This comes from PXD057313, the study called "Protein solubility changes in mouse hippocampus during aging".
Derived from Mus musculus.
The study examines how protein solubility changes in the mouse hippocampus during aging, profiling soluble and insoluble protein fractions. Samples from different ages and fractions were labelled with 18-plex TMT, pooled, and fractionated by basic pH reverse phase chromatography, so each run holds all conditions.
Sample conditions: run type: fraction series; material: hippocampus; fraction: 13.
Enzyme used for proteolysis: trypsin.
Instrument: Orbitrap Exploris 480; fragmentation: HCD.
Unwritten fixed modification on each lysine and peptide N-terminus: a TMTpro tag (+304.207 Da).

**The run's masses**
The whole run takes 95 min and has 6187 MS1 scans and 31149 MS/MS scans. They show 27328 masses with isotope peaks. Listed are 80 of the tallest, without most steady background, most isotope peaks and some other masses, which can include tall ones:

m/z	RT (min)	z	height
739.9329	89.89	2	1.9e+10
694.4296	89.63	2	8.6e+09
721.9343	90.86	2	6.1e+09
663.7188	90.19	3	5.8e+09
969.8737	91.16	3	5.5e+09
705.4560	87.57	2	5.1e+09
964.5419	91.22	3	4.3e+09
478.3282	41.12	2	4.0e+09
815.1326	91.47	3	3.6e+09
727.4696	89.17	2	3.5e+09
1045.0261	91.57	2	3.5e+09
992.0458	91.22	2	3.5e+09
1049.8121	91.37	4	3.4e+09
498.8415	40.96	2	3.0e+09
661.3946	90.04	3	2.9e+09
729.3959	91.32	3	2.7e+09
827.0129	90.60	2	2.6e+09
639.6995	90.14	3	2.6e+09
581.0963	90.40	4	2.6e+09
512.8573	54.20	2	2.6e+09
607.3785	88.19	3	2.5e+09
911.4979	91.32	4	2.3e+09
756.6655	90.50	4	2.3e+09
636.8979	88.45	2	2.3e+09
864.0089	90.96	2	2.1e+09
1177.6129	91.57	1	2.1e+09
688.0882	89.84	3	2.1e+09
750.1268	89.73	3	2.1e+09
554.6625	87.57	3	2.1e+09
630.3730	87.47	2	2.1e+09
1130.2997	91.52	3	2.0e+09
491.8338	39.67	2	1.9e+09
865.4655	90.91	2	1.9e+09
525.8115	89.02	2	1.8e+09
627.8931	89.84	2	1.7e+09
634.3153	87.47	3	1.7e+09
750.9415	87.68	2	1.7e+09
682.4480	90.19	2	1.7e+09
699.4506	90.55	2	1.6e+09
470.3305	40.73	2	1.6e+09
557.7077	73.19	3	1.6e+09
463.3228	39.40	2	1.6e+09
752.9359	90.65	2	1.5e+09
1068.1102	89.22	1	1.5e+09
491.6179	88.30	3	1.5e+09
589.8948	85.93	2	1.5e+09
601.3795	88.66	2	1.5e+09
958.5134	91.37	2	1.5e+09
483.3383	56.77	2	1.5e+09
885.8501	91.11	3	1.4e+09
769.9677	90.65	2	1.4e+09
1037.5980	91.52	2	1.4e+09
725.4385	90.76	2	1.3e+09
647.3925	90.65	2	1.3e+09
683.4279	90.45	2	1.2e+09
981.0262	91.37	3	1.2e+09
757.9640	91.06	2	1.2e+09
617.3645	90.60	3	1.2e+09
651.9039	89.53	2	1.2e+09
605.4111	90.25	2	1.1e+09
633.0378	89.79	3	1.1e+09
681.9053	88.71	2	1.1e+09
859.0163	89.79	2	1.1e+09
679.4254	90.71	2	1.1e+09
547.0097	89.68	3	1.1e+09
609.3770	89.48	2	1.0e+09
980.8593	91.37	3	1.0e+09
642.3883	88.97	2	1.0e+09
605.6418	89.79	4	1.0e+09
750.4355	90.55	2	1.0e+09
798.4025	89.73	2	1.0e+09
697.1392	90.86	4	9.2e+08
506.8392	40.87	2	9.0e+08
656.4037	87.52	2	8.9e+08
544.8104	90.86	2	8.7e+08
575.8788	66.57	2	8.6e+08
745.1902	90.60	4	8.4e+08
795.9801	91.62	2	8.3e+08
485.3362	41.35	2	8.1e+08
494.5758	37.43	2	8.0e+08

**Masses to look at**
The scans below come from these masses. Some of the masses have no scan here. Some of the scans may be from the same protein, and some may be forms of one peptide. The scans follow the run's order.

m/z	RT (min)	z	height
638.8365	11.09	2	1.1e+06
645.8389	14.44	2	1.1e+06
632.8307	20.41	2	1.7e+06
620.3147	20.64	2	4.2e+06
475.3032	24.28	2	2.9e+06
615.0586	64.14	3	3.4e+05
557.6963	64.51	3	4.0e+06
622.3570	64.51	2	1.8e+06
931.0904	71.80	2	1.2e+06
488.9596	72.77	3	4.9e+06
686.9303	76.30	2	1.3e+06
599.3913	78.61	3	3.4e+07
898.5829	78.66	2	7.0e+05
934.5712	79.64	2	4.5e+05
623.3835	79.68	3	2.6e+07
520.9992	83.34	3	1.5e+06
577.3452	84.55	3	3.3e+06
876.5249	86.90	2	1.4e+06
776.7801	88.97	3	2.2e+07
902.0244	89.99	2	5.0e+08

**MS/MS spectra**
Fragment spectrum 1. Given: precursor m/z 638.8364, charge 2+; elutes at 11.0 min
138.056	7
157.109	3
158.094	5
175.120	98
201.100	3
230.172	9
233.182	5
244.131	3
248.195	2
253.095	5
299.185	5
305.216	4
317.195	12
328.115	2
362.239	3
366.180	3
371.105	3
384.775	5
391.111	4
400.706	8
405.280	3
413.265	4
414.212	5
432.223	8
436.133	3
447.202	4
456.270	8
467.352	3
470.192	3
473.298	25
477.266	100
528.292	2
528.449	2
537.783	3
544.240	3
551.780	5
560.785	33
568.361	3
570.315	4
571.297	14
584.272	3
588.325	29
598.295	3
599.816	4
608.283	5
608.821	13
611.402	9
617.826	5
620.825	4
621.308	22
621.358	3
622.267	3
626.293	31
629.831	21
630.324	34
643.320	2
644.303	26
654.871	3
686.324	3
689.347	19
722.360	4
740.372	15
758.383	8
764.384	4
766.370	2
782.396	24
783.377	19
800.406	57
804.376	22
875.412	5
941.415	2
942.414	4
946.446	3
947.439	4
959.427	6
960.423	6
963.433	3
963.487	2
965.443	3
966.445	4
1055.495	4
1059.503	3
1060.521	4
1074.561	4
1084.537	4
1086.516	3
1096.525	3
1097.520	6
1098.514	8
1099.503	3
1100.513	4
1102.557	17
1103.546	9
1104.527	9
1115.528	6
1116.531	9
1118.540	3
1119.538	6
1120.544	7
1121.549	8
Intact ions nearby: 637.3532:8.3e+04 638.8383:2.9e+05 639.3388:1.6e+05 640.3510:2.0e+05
Ranked matches:
#1 GDPDDAARR (prob. 0.98)
Protein: Neurochondrin (Ncdn, Q9Z0E0)
Annotated peaks:
  157.109 y1-H2O
  158.094 y1-NH3
  175.120 y1
  299.185 int. AAR
  305.216 tag ion
  328.115 int. DPD
  362.239 b1
  400.706 y7++
  414.212 int. DAAR
  456.270 y4-NH3
  470.192 int. PDDAA
  473.298 y4
  477.266 b2
  551.780 b8++
  570.315 y5-H2O
  571.297 y5-NH3
  588.325 y5
  626.293 int. PDDAAR
  629.831 parent-H2O++
  630.324 parent-NH3++
  686.324 y6-NH3
  689.347 b4
  782.396 y7-H2O
  783.377 y7-NH3
  800.406 y7
  804.376 b5
  875.412 b6
  946.446 b7
  1074.561 a8
  1084.537 b8-H2O
  1102.557 b8

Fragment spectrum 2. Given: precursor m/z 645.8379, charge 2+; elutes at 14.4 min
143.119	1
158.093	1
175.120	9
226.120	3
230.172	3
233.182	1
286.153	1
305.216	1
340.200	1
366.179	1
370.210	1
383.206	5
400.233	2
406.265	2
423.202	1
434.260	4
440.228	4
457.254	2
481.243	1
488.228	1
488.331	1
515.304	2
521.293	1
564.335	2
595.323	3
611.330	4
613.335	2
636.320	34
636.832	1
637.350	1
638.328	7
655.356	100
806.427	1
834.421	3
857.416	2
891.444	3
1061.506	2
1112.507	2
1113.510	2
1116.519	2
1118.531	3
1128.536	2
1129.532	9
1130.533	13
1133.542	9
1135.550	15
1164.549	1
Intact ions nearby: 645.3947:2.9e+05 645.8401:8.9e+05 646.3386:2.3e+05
Ranked matches:
#1 ESDPTGPQR (prob. 0.98)
Protein: Tau-tubulin kinase 1 (Ttbk1, Q6PCN3)
Annotated peaks:
  158.093 y1-NH3
  175.120 y1
  226.120 int. PQ
  286.153 y2-NH3
  305.216 tag ion
  383.206 y3-NH3
  400.233 y3
  406.265 a1
  434.260 b1
  440.228 y4-NH3
  457.254 y4
  481.243 int. PTGPQ
  521.293 b2
  636.320 b3
  636.832 parent-H2O++
  637.350 y6-H2O
  638.328 y6-NH3
  655.356 y6
  806.427 a5
  834.421 b5
  857.416 y8
  891.444 b6

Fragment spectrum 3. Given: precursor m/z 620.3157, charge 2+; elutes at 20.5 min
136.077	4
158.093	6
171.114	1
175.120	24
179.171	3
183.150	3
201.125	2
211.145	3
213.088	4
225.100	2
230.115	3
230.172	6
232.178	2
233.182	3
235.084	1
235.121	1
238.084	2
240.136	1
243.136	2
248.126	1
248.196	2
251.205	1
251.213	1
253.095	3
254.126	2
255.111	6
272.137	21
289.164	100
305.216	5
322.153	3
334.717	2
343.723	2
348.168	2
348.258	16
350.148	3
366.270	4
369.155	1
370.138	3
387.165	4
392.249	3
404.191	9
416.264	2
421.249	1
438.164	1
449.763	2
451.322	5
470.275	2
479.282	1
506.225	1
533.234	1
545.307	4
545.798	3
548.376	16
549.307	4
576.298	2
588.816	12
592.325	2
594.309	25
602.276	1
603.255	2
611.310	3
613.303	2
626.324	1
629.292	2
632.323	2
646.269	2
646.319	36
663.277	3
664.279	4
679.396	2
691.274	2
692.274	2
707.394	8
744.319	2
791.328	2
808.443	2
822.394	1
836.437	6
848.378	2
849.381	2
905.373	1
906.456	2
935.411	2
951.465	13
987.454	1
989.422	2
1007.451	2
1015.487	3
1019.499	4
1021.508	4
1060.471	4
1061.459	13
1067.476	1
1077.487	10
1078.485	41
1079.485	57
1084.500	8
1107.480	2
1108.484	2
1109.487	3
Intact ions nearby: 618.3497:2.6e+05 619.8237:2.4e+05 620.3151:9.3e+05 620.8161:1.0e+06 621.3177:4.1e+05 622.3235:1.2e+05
Ranked matches:
#1 SSDLEDNR (prob. 0.99)
Protein: Signal-induced proliferation-associated 1-like protein 1 (Sipa1l1, Q8C0T5)
Annotated peaks:
  158.093 y1-NH3
  175.120 y1
  243.136 int. LE
  272.137 y2-NH3
  289.164 y2
  305.216 tag ion
  387.165 y3-NH3
  392.249 b1
  404.191 y3
  479.282 b2
  533.234 y4
  576.298 b3-H2O
  594.309 b3
  611.310 parent-H2O++
  629.292 y5-NH3
  646.319 y5
  679.396 a4
  707.394 b4
  744.319 y6-NH3
  808.443 a5
  836.437 b5
  848.378 y7
  849.381 y7 M+1
  951.465 b6

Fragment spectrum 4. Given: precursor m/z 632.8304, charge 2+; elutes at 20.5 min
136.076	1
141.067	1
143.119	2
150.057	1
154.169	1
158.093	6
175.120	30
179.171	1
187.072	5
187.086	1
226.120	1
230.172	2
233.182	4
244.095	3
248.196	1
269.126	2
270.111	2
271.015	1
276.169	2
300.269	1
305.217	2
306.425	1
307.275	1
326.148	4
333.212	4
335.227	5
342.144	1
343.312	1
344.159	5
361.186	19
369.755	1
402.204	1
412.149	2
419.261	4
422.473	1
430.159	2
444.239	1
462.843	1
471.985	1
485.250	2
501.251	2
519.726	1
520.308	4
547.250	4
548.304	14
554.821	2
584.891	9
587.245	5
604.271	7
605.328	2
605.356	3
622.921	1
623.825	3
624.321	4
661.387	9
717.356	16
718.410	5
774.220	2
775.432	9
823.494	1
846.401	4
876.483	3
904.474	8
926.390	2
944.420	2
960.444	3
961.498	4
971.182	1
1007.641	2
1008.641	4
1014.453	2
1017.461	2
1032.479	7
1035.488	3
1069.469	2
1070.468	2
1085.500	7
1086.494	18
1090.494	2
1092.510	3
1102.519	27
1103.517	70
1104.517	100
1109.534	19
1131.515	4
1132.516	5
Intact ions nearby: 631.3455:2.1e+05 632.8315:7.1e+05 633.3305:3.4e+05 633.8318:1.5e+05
Ranked matches:
#1 NEIGGEGER (prob. 0.99)
Protein: Signal-induced proliferation-associated 1-like protein 1 (Sipa1l1, Q8C0T5)
Annotated peaks:
  158.093 y1-NH3
  175.120 y1
  244.095 int. GGE
  305.217 tag ion
  344.159 y3-NH3
  361.186 y3
  419.261 b1
  520.308 a2
  547.250 y5
  548.304 b2
  587.245 y6-NH3
  604.271 y6
  623.825 parent-H2O++
  624.321 parent-NH3++
  661.387 b3
  717.356 y7
  718.410 b4
  775.432 b5
  846.401 y8
  876.483 a6
  904.474 b6
  961.498 b7

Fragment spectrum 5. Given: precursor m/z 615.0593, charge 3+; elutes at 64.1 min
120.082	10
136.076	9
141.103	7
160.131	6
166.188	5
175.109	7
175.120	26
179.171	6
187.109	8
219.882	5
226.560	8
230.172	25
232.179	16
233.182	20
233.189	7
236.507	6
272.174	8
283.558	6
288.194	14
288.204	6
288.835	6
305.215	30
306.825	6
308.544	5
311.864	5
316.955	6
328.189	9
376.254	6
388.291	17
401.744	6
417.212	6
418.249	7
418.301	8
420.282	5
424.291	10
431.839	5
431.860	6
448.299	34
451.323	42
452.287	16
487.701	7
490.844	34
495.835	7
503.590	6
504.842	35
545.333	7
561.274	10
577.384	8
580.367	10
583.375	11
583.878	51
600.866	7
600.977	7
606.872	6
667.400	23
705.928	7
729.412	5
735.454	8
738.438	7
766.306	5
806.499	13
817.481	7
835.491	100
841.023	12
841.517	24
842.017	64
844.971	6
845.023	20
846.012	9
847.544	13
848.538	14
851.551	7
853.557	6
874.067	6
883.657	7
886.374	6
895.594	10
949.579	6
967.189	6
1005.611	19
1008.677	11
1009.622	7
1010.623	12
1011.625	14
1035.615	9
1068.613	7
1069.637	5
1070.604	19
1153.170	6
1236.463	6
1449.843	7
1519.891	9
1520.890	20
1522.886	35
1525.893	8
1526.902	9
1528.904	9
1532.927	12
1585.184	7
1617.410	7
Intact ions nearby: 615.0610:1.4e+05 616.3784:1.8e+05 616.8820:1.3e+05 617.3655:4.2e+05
Ranked matches:
#1 KASLPASEK (prob. 0.99)
Protein: G protein-regulated inducer of neurite outgrowth 1 (Gprin1, Q3UNH4)
Annotated peaks:
  305.215 tag ion
  418.249 y5++
  448.299 b3++
  451.323 y1
  495.835 b4-H2O++
  504.842 b4++
  580.367 y2
  667.400 y3
  738.438 y4
  817.481 y5-H2O
  835.491 y5
  895.594 b3
  1008.677 b4
  1035.615 y7

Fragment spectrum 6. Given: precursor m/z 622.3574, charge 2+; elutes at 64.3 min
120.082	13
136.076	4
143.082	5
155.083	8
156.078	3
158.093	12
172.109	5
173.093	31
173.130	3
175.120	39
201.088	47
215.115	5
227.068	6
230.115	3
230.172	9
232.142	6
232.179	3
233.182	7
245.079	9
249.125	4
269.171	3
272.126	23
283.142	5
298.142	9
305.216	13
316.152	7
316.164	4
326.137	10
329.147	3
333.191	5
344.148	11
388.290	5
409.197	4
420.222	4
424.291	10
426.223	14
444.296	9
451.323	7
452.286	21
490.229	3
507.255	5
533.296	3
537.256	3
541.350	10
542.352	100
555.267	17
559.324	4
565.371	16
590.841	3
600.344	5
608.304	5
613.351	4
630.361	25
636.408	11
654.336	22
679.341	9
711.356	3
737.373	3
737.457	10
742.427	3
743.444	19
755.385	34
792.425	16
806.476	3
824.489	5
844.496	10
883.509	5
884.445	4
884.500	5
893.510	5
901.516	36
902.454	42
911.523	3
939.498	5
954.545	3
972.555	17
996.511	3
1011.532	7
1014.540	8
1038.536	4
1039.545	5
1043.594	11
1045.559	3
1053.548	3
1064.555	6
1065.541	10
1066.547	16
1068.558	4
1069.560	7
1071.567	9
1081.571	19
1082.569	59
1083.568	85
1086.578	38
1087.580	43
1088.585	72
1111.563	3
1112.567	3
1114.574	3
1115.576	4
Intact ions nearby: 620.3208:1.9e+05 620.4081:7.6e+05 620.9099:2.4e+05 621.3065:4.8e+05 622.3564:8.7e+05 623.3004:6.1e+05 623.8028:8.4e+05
Ranked matches:
#1 FLATSSTGR (prob. 0.99)
Protein: Voltage-dependent calcium channel beta subunit-associated regulatory protein (Cbarp, Q66L44)
Annotated peaks:
  120.082 imm F
  158.093 y1-NH3
  175.120 y1
  215.115 y2-NH3
  232.142 y2
  305.216 tag ion
  316.164 y3-NH3
  333.191 y3
  420.222 y4
  424.291 a1
  452.286 b1
  490.229 y5-NH3
  507.255 y5
  565.371 b2
  608.304 y6
  613.351 parent-H2O++
  636.408 b3
  679.341 y7
  737.457 b4
  792.425 y8
  806.476 b5-H2O
  824.489 b5
  893.510 b6-H2O
  911.523 b6

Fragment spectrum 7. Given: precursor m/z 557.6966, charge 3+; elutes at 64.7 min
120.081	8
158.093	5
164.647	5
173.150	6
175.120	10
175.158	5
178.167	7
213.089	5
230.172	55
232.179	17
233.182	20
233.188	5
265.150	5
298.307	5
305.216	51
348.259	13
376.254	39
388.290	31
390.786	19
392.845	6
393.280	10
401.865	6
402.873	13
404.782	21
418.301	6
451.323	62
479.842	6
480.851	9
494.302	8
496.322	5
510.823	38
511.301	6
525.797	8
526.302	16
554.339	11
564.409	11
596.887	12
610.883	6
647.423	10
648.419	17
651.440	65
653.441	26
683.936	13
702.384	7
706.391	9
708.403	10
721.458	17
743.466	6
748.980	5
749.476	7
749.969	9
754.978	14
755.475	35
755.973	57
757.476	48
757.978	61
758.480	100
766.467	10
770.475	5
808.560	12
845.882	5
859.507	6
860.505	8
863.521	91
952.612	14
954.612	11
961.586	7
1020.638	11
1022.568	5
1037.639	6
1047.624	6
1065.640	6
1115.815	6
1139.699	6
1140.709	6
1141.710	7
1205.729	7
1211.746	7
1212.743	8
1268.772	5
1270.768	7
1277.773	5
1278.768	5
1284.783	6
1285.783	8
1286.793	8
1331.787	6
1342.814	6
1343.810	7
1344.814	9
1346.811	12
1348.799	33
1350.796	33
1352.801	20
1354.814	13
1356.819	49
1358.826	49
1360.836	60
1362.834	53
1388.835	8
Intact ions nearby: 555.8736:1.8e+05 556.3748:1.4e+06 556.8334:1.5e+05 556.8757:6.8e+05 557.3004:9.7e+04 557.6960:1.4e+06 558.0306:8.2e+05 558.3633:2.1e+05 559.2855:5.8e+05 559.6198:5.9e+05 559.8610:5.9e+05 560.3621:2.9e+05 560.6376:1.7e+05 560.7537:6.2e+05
Ranked matches:
#1 AKPDSLK (prob. 0.99)
Protein: Shootin-1 (Shtn1, Q8K2Q9)
Annotated peaks:
  305.216 tag ion
  348.259 a1
  376.254 b1
  404.782 b2++
  451.323 y1
  510.823 b4++
  554.339 b5++
  564.409 y2
  610.883 b6++
  648.419 y6++
  651.440 y3
  766.467 y4
  808.560 b2
  863.521 y5
  1020.638 b4

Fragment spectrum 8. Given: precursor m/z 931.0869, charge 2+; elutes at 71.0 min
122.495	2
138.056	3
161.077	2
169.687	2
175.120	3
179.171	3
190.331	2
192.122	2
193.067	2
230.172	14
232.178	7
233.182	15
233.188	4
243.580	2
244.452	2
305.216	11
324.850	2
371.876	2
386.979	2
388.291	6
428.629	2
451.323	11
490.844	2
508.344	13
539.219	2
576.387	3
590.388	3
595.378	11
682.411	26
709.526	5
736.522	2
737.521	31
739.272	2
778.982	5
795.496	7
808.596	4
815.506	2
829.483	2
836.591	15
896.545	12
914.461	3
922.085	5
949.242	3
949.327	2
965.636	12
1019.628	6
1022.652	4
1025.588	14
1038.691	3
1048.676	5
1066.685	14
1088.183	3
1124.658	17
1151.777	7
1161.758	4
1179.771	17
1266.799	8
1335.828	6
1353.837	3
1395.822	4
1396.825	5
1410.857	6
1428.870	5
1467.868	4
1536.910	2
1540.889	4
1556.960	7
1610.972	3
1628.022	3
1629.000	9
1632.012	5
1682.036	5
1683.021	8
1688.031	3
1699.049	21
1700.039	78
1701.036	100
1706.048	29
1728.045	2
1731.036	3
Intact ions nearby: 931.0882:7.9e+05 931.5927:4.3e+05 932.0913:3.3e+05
Ranked matches:
#1 KVETISSGK (prob. 0.99)
Protein: G protein-regulated inducer of neurite outgrowth 1 (Gprin1, Q3UNH4)
Annotated peaks:
  305.216 tag ion
  451.323 y1
  508.344 y2
  590.388 b5++
  595.378 y3
  682.411 y4
  709.526 a1
  737.521 b1
  795.496 y5
  808.596 a2
  836.591 b2
  896.545 y6
  922.085 parent-H2O++
  965.636 b3
  1025.588 y7
  1038.691 a4
  1048.676 b4-H2O
  1066.685 b4
  1124.658 y8
  1151.777 a5
  1161.758 b5-H2O
  1179.771 b5
  1266.799 b6
  1335.828 b7-H2O
  1353.837 b7
  1410.857 b8

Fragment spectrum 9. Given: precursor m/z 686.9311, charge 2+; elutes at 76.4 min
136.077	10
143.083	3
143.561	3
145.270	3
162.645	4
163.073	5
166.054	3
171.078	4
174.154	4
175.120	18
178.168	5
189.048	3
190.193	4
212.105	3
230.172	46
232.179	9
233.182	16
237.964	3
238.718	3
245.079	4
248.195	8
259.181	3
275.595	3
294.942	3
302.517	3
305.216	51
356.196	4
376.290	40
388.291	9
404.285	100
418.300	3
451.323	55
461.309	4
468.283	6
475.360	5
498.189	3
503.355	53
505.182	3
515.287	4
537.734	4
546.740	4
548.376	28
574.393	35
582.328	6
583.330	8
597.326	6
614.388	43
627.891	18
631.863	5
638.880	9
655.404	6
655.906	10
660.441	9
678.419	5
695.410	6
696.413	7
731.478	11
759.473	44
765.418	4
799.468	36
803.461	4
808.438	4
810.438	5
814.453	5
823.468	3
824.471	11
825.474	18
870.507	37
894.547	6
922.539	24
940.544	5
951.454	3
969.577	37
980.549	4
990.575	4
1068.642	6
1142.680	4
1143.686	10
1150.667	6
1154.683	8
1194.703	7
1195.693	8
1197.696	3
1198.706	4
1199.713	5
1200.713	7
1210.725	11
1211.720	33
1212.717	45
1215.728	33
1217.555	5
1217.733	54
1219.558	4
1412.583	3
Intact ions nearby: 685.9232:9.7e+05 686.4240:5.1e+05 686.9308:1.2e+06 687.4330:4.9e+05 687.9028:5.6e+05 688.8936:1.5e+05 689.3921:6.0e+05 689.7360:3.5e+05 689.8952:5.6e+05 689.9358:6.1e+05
Ranked matches:
#1 VVANAYK (prob. 0.75)
Protein: Regulation of nuclear pre-mRNA domain-containing protein 2 (Rprd2, Q6NXI6), if the peptide is right
Annotated peaks:
  136.077 imm Y
  305.216 tag ion
  356.196 int. VANA
  376.290 a1
  404.285 b1
  451.323 y1
  475.360 a2
  503.355 b2
  574.393 b3
  614.388 y2
  678.419 parent-NH3++
  731.478 a5
  759.473 b5
  799.468 y4
  870.507 y5
  894.547 a6
  922.539 b6
  969.577 y6

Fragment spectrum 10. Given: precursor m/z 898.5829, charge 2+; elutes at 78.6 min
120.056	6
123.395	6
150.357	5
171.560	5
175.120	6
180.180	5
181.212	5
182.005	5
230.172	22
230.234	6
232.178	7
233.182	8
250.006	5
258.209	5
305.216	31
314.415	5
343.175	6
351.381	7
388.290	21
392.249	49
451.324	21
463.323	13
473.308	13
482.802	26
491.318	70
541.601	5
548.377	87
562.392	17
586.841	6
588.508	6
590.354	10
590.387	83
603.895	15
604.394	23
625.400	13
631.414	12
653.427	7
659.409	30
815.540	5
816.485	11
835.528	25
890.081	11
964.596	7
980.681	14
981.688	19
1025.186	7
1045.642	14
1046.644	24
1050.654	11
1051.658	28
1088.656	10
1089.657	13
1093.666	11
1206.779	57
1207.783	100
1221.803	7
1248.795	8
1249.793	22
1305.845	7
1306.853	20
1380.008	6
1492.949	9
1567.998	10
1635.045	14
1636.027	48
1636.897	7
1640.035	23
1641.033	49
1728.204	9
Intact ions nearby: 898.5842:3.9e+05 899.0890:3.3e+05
Ranked matches:
#1 SVVPEKPK (prob. 0.95)
Protein: Gamma-aminobutyric acid receptor subunit alpha-1 (Gabra1, P62812)
Annotated peaks:
  305.216 tag ion
  392.249 b1
  451.324 y1
  463.323 a2
  473.308 b2-H2O
  491.318 b2
  548.377 y2
  562.392 a3
  590.387 b3
  603.895 y5++
  653.427 y6++
  659.409 int. PEK
  816.485 b5
  980.681 y3
  1206.779 y5
  1248.795 b6
  1305.845 y6

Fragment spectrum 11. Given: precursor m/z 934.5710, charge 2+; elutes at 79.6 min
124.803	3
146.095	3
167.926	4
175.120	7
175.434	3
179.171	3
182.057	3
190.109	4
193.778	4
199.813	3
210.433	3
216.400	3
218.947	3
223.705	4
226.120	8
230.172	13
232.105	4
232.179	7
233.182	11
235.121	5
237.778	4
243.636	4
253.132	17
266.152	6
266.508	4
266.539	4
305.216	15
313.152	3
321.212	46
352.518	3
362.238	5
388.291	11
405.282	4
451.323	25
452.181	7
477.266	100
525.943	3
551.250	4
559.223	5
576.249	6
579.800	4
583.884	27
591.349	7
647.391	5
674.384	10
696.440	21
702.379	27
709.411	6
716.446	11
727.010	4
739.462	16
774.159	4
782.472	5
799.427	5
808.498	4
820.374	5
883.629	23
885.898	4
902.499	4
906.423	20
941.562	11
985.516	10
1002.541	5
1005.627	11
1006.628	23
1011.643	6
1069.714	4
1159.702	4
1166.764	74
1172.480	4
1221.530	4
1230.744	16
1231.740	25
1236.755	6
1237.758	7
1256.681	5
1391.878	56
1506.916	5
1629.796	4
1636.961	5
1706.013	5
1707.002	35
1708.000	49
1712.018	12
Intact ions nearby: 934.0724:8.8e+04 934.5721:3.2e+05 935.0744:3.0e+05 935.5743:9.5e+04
Ranked matches:
#1 GDPQPWKK (prob. 0.95)
Protein: G protein-regulated inducer of neurite outgrowth 1 (Gprin1, Q3UNH4)
Annotated peaks:
  305.216 tag ion
  362.238 b1
  451.323 y1
  477.266 b2
  583.884 y4++
  674.384 a4
  696.440 y6++
  702.379 b4
  709.411 b7++
  716.446 int. PWK
  799.427 b5
  883.629 y2
  941.562 int. PQPWK
  985.516 b6
  1069.714 y3
  1166.764 y4
  1391.878 y6
  1506.916 y7

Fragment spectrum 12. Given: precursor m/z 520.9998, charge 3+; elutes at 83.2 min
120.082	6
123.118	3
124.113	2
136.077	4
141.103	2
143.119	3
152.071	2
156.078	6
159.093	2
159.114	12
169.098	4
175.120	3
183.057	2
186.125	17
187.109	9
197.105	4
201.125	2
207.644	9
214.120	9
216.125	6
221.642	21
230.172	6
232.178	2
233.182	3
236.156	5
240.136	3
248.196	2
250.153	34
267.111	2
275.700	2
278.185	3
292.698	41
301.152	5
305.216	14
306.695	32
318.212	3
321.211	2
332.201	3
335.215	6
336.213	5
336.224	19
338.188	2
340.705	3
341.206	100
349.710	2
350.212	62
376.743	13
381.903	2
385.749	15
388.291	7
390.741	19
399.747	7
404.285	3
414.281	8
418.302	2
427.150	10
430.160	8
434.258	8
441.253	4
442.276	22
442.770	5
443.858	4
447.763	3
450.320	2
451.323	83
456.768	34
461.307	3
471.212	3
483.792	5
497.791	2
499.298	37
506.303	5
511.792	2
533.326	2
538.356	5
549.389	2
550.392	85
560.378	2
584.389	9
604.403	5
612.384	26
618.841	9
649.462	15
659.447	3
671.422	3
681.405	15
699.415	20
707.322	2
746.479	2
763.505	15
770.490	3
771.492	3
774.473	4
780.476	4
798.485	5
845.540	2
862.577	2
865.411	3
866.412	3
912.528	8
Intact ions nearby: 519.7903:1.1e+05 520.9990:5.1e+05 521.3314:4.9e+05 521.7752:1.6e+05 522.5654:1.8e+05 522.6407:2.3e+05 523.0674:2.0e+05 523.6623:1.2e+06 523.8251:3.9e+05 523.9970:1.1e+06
Ranked matches:
#1 HGLSVNVVK (prob. 0.99)
Protein: WD repeat and FYVE domain-containing protein 3 (Wdfy3, Q6VNB8)
Annotated peaks:
  159.114 int. SV-CO
  169.098 int. SV-H2O
  186.125 int. VN-CO
  187.109 int. SV
  201.125 int. LS
  214.120 int. VN
  221.642 b1++
  250.153 b2++
  275.700 y2++
  301.152 int. SVN
  305.216 tag ion
  306.695 b3++
  341.206 b4-H2O++
  350.212 b4++
  390.741 b5-H2O++
  399.747 b5++
  414.281 a1
  442.276 b1
  447.763 b6-H2O++
  451.323 y1
  456.768 b6++
  497.791 b7-NH3++
  499.298 b2
  506.303 b7++
  550.392 y2
  584.389 a3
  612.384 b3
  649.462 y3
  671.422 a4
  681.405 b4-H2O
  699.415 b4
  746.479 y4-NH3
  763.505 y4
  770.490 a5
  780.476 b5-H2O
  798.485 b5
  845.540 y5-NH3
  862.577 y5
  912.528 b6

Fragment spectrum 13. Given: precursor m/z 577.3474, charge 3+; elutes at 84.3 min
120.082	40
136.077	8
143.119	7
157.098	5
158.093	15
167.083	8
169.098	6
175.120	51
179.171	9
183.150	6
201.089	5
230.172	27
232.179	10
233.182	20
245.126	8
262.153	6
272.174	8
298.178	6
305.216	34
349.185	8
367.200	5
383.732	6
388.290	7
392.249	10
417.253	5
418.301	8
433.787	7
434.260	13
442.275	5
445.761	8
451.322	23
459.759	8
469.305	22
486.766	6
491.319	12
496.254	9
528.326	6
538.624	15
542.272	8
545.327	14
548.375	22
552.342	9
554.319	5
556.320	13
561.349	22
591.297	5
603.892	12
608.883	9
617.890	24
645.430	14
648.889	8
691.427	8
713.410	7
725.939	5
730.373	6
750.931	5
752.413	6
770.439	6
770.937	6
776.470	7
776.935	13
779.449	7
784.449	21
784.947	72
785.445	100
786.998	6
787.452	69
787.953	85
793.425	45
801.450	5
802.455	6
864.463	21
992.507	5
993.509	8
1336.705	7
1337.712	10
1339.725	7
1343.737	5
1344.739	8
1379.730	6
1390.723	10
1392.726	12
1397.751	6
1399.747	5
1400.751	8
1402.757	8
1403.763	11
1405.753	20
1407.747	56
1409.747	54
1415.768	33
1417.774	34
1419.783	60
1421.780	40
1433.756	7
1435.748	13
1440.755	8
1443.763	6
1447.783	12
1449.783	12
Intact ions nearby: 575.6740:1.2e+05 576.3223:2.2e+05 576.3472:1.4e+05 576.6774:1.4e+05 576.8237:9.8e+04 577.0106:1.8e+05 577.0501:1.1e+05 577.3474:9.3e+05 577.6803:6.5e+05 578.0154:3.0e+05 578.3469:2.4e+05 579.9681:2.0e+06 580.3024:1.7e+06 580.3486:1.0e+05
Ranked matches:
#1 EKAPSLFSSR (prob. 0.99)
Protein: Diacylglycerol kinase epsilon (Dgke, Q9R1C6)
Annotated peaks:
  120.082 imm F
  158.093 y1-NH3
  175.120 y1
  245.126 y2-NH3
  262.153 y2
  298.178 int. PSL
  305.216 tag ion
  349.185 y3
  433.787 b2++
  434.260 b1
  469.305 b3++
  496.254 y4
  552.342 b5-H2O++
  561.349 b5++
  608.883 b6-H2O++
  617.890 b6++
  648.889 y9++
  691.427 b7++
  725.939 b8-H2O++
  793.425 y7
  864.463 y8

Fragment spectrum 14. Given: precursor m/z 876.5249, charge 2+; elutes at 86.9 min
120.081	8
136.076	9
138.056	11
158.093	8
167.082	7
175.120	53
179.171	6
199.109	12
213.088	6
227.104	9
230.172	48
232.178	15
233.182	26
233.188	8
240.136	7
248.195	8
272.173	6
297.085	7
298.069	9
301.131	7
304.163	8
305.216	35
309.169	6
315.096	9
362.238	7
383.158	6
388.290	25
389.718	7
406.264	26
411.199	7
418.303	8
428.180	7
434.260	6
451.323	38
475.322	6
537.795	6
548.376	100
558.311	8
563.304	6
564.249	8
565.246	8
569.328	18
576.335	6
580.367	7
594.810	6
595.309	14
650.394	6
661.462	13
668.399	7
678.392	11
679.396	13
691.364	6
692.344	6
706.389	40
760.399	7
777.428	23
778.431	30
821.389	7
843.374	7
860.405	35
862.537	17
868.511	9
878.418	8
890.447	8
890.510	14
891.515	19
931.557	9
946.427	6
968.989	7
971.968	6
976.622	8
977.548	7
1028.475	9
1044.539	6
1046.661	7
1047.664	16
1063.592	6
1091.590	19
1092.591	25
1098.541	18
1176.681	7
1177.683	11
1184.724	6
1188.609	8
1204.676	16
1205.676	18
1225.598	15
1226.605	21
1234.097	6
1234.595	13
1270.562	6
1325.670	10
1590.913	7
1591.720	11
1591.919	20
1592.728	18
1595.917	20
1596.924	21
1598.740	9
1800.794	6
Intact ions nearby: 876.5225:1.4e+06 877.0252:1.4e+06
Ranked matches:
#1 TYHALSNLPK (prob. 0.99)
Protein: 26S proteasome non-ATPase regulatory subunit 11 (Psmd11, Q8BG32)
Annotated peaks:
  136.076 imm Y
  305.216 tag ion
  406.264 b1
  451.323 y1
  548.376 y2
  569.328 b2
  661.462 y3
  678.392 a3
  706.389 b3
  777.428 b4
  862.537 y5
  890.510 b5
  977.548 b6
  1046.661 y7
  1063.592 a7
  1091.590 b7
  1092.591 b7 M+1
  1176.681 a8
  1204.676 b8
  1205.676 b8 M+1

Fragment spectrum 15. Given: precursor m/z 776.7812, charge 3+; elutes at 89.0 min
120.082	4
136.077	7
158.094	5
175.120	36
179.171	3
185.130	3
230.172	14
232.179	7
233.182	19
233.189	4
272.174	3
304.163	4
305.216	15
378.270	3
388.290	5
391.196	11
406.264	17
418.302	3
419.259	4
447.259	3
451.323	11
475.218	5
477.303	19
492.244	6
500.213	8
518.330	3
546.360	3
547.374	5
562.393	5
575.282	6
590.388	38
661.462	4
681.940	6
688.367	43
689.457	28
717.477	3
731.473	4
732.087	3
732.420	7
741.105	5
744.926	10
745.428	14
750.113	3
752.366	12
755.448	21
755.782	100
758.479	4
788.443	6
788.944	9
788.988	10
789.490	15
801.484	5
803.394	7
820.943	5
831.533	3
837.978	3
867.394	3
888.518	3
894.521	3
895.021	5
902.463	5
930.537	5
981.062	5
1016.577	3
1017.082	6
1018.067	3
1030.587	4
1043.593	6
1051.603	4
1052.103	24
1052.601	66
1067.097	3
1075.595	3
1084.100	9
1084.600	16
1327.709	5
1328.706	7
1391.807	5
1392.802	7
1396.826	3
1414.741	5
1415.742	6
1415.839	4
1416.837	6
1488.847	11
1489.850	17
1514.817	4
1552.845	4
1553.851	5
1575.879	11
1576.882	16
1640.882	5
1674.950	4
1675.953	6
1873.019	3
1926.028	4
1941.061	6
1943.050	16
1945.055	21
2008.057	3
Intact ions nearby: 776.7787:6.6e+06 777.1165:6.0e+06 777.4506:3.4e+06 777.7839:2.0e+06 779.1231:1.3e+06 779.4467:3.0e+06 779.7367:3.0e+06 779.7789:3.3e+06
Ranked matches:
#1 TALVSPGKVDLM[Oxidation]TSER (prob. 0.99)
Protein: G protein-regulated inducer of neurite outgrowth 1 (Gprin1, Q3UNH4)
Annotated peaks:
  158.094 y1-NH3
  175.120 y1
  304.163 y2
  305.216 tag ion
  378.270 a1
  391.196 y3
  406.264 b1
  475.218 y4-NH3
  477.303 b2
  492.244 y4
  562.393 a3
  575.282 y5-CH4SO
  590.388 b3
  661.462 a4
  681.940 b8++
  688.367 y6-CH4SO
  689.457 b4
  731.473 b9++
  752.366 y6
  755.448 parent-CH4SO+++
  758.479 b5-H2O
  788.988 b10++
  789.490 b10++ M+1
  801.484 int. PGKVD
  803.394 y7-CH4SO
  867.394 y7
  902.463 y8-CH4SO
  1488.847 y11-CH4SO
  1489.850 y11-CH4SO M+1
  1552.845 y11
  1553.851 y11 M+1
  1575.879 y12-CH4SO
  1576.882 y12-CH4SO M+1
  1674.950 y13-CH4SO
  1675.953 y13-CH4SO M+1

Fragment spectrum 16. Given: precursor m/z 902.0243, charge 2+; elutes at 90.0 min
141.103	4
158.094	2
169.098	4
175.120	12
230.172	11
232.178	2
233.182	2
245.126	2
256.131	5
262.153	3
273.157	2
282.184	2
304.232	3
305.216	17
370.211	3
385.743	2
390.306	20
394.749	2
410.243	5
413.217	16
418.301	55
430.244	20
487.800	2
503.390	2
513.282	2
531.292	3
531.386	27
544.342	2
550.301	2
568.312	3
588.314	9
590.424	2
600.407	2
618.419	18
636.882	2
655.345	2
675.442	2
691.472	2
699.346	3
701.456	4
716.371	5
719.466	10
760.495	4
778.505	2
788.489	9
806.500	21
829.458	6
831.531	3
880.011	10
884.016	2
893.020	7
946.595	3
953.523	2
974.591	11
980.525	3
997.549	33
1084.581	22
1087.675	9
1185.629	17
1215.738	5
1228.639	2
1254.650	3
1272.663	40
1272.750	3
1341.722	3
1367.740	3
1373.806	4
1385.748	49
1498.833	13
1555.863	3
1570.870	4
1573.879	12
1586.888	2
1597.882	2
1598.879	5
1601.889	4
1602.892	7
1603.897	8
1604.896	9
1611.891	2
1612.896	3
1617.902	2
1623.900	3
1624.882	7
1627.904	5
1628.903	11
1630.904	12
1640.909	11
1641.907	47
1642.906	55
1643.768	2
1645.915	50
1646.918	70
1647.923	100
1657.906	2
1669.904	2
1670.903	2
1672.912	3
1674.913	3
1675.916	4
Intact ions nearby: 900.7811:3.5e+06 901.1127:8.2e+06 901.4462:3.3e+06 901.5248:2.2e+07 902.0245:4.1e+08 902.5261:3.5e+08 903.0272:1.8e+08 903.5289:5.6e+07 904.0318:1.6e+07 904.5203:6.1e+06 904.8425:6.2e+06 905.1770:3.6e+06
Ranked matches:
#1 LLSTSPALQGTPASR (prob. 0.99)
Protein: Neurochondrin (Ncdn, Q9Z0E0)
Annotated peaks:
  141.103 int. PA-CO
  158.094 y1-NH3
  169.098 int. PA
  175.120 y1
  245.126 y2-NH3
  256.131 int. SPA
  262.153 y2
  282.184 int. PAL
  305.216 tag ion
  370.211 int. ALQG
  390.306 a1
  410.243 int. PALQ
  413.217 y4-NH3
  418.301 b1
  430.244 y4
  503.390 a2
  513.282 y5-H2O
  531.292 y5
  531.386 b2
  568.312 int. PALQGT
  588.314 y6
  590.424 a3
  600.407 b3-H2O
  618.419 b3
  691.472 a4
  699.346 y7-NH3
  701.456 b4-H2O
  716.371 y7
  719.466 b4
  778.505 a5
  788.489 b5-H2O
  806.500 b5
  829.458 y8
  893.020 parent-H2O++
  946.595 a7
  974.591 b7
  980.525 y10-NH3
  997.549 y10
  1084.581 y11
  1087.675 b8
  1185.629 y12
  1215.738 b9
  1254.650 y13-H2O
  1272.663 y13
  1272.750 b10
  1367.740 y14-H2O
  1373.806 b11
  1385.748 y14
  1611.891 b14-NH3
  1612.896 b14-NH3 M+1

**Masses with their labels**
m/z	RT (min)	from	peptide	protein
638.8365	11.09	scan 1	GDPDDAARR	Ncdn
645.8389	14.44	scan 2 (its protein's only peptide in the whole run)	ESDPTGPQR	Ttbk1 (rests on one peptide)
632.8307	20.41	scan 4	NEIGGEGER	Sipa1l1
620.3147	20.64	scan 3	SSDLEDNR	Sipa1l1
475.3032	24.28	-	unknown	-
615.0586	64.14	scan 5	KASLPASEK	Gprin1
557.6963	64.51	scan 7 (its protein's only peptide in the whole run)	AKPDSLK	Shtn1 (rests on one peptide)
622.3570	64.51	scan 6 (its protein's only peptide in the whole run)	FLATSSTGR	Cbarp (rests on one peptide)
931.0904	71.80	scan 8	KVETISSGK	Gprin1
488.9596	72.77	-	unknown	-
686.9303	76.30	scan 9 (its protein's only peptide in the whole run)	VVANAYK (uncertain)	Rprd2, if the peptide is right (rests on one peptide)
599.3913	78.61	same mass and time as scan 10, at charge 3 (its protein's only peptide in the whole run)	SVVPEKPK	Gabra1 (rests on one peptide)
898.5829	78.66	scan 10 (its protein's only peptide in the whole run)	SVVPEKPK	Gabra1 (rests on one peptide)
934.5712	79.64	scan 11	GDPQPWKK	Gprin1
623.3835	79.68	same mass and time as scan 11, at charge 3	GDPQPWKK	Gprin1
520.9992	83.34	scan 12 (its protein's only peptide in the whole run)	HGLSVNVVK	Wdfy3 (rests on one peptide)
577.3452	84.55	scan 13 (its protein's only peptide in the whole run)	EKAPSLFSSR	Dgke (rests on one peptide)
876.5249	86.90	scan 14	TYHALSNLPK	Psmd11
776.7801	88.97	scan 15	TALVSPGKVDLM[Oxidation]TSER	Gprin1
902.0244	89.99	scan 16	LLSTSPALQGTPASR	Ncdn

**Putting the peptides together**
- Scans 1 and 16: 2 peptides of Neurochondrin (Ncdn, Q9Z0E0). These scans cover residues 141-149 and 579-593 of its 729 residues.
- Scans 3 and 4: 2 peptides of Signal-induced proliferation-associated 1-like protein 1 (Sipa1l1, Q8C0T5). These scans cover residues 310-317 and 419-427 of its 1782 residues.
- Scans 5, 8, 11 and 15: 4 peptides of G protein-regulated inducer of neurite outgrowth 1 (Gprin1, Q3UNH4). These scans cover residues 193-201, 459-474 and 515-530 of its 932 residues.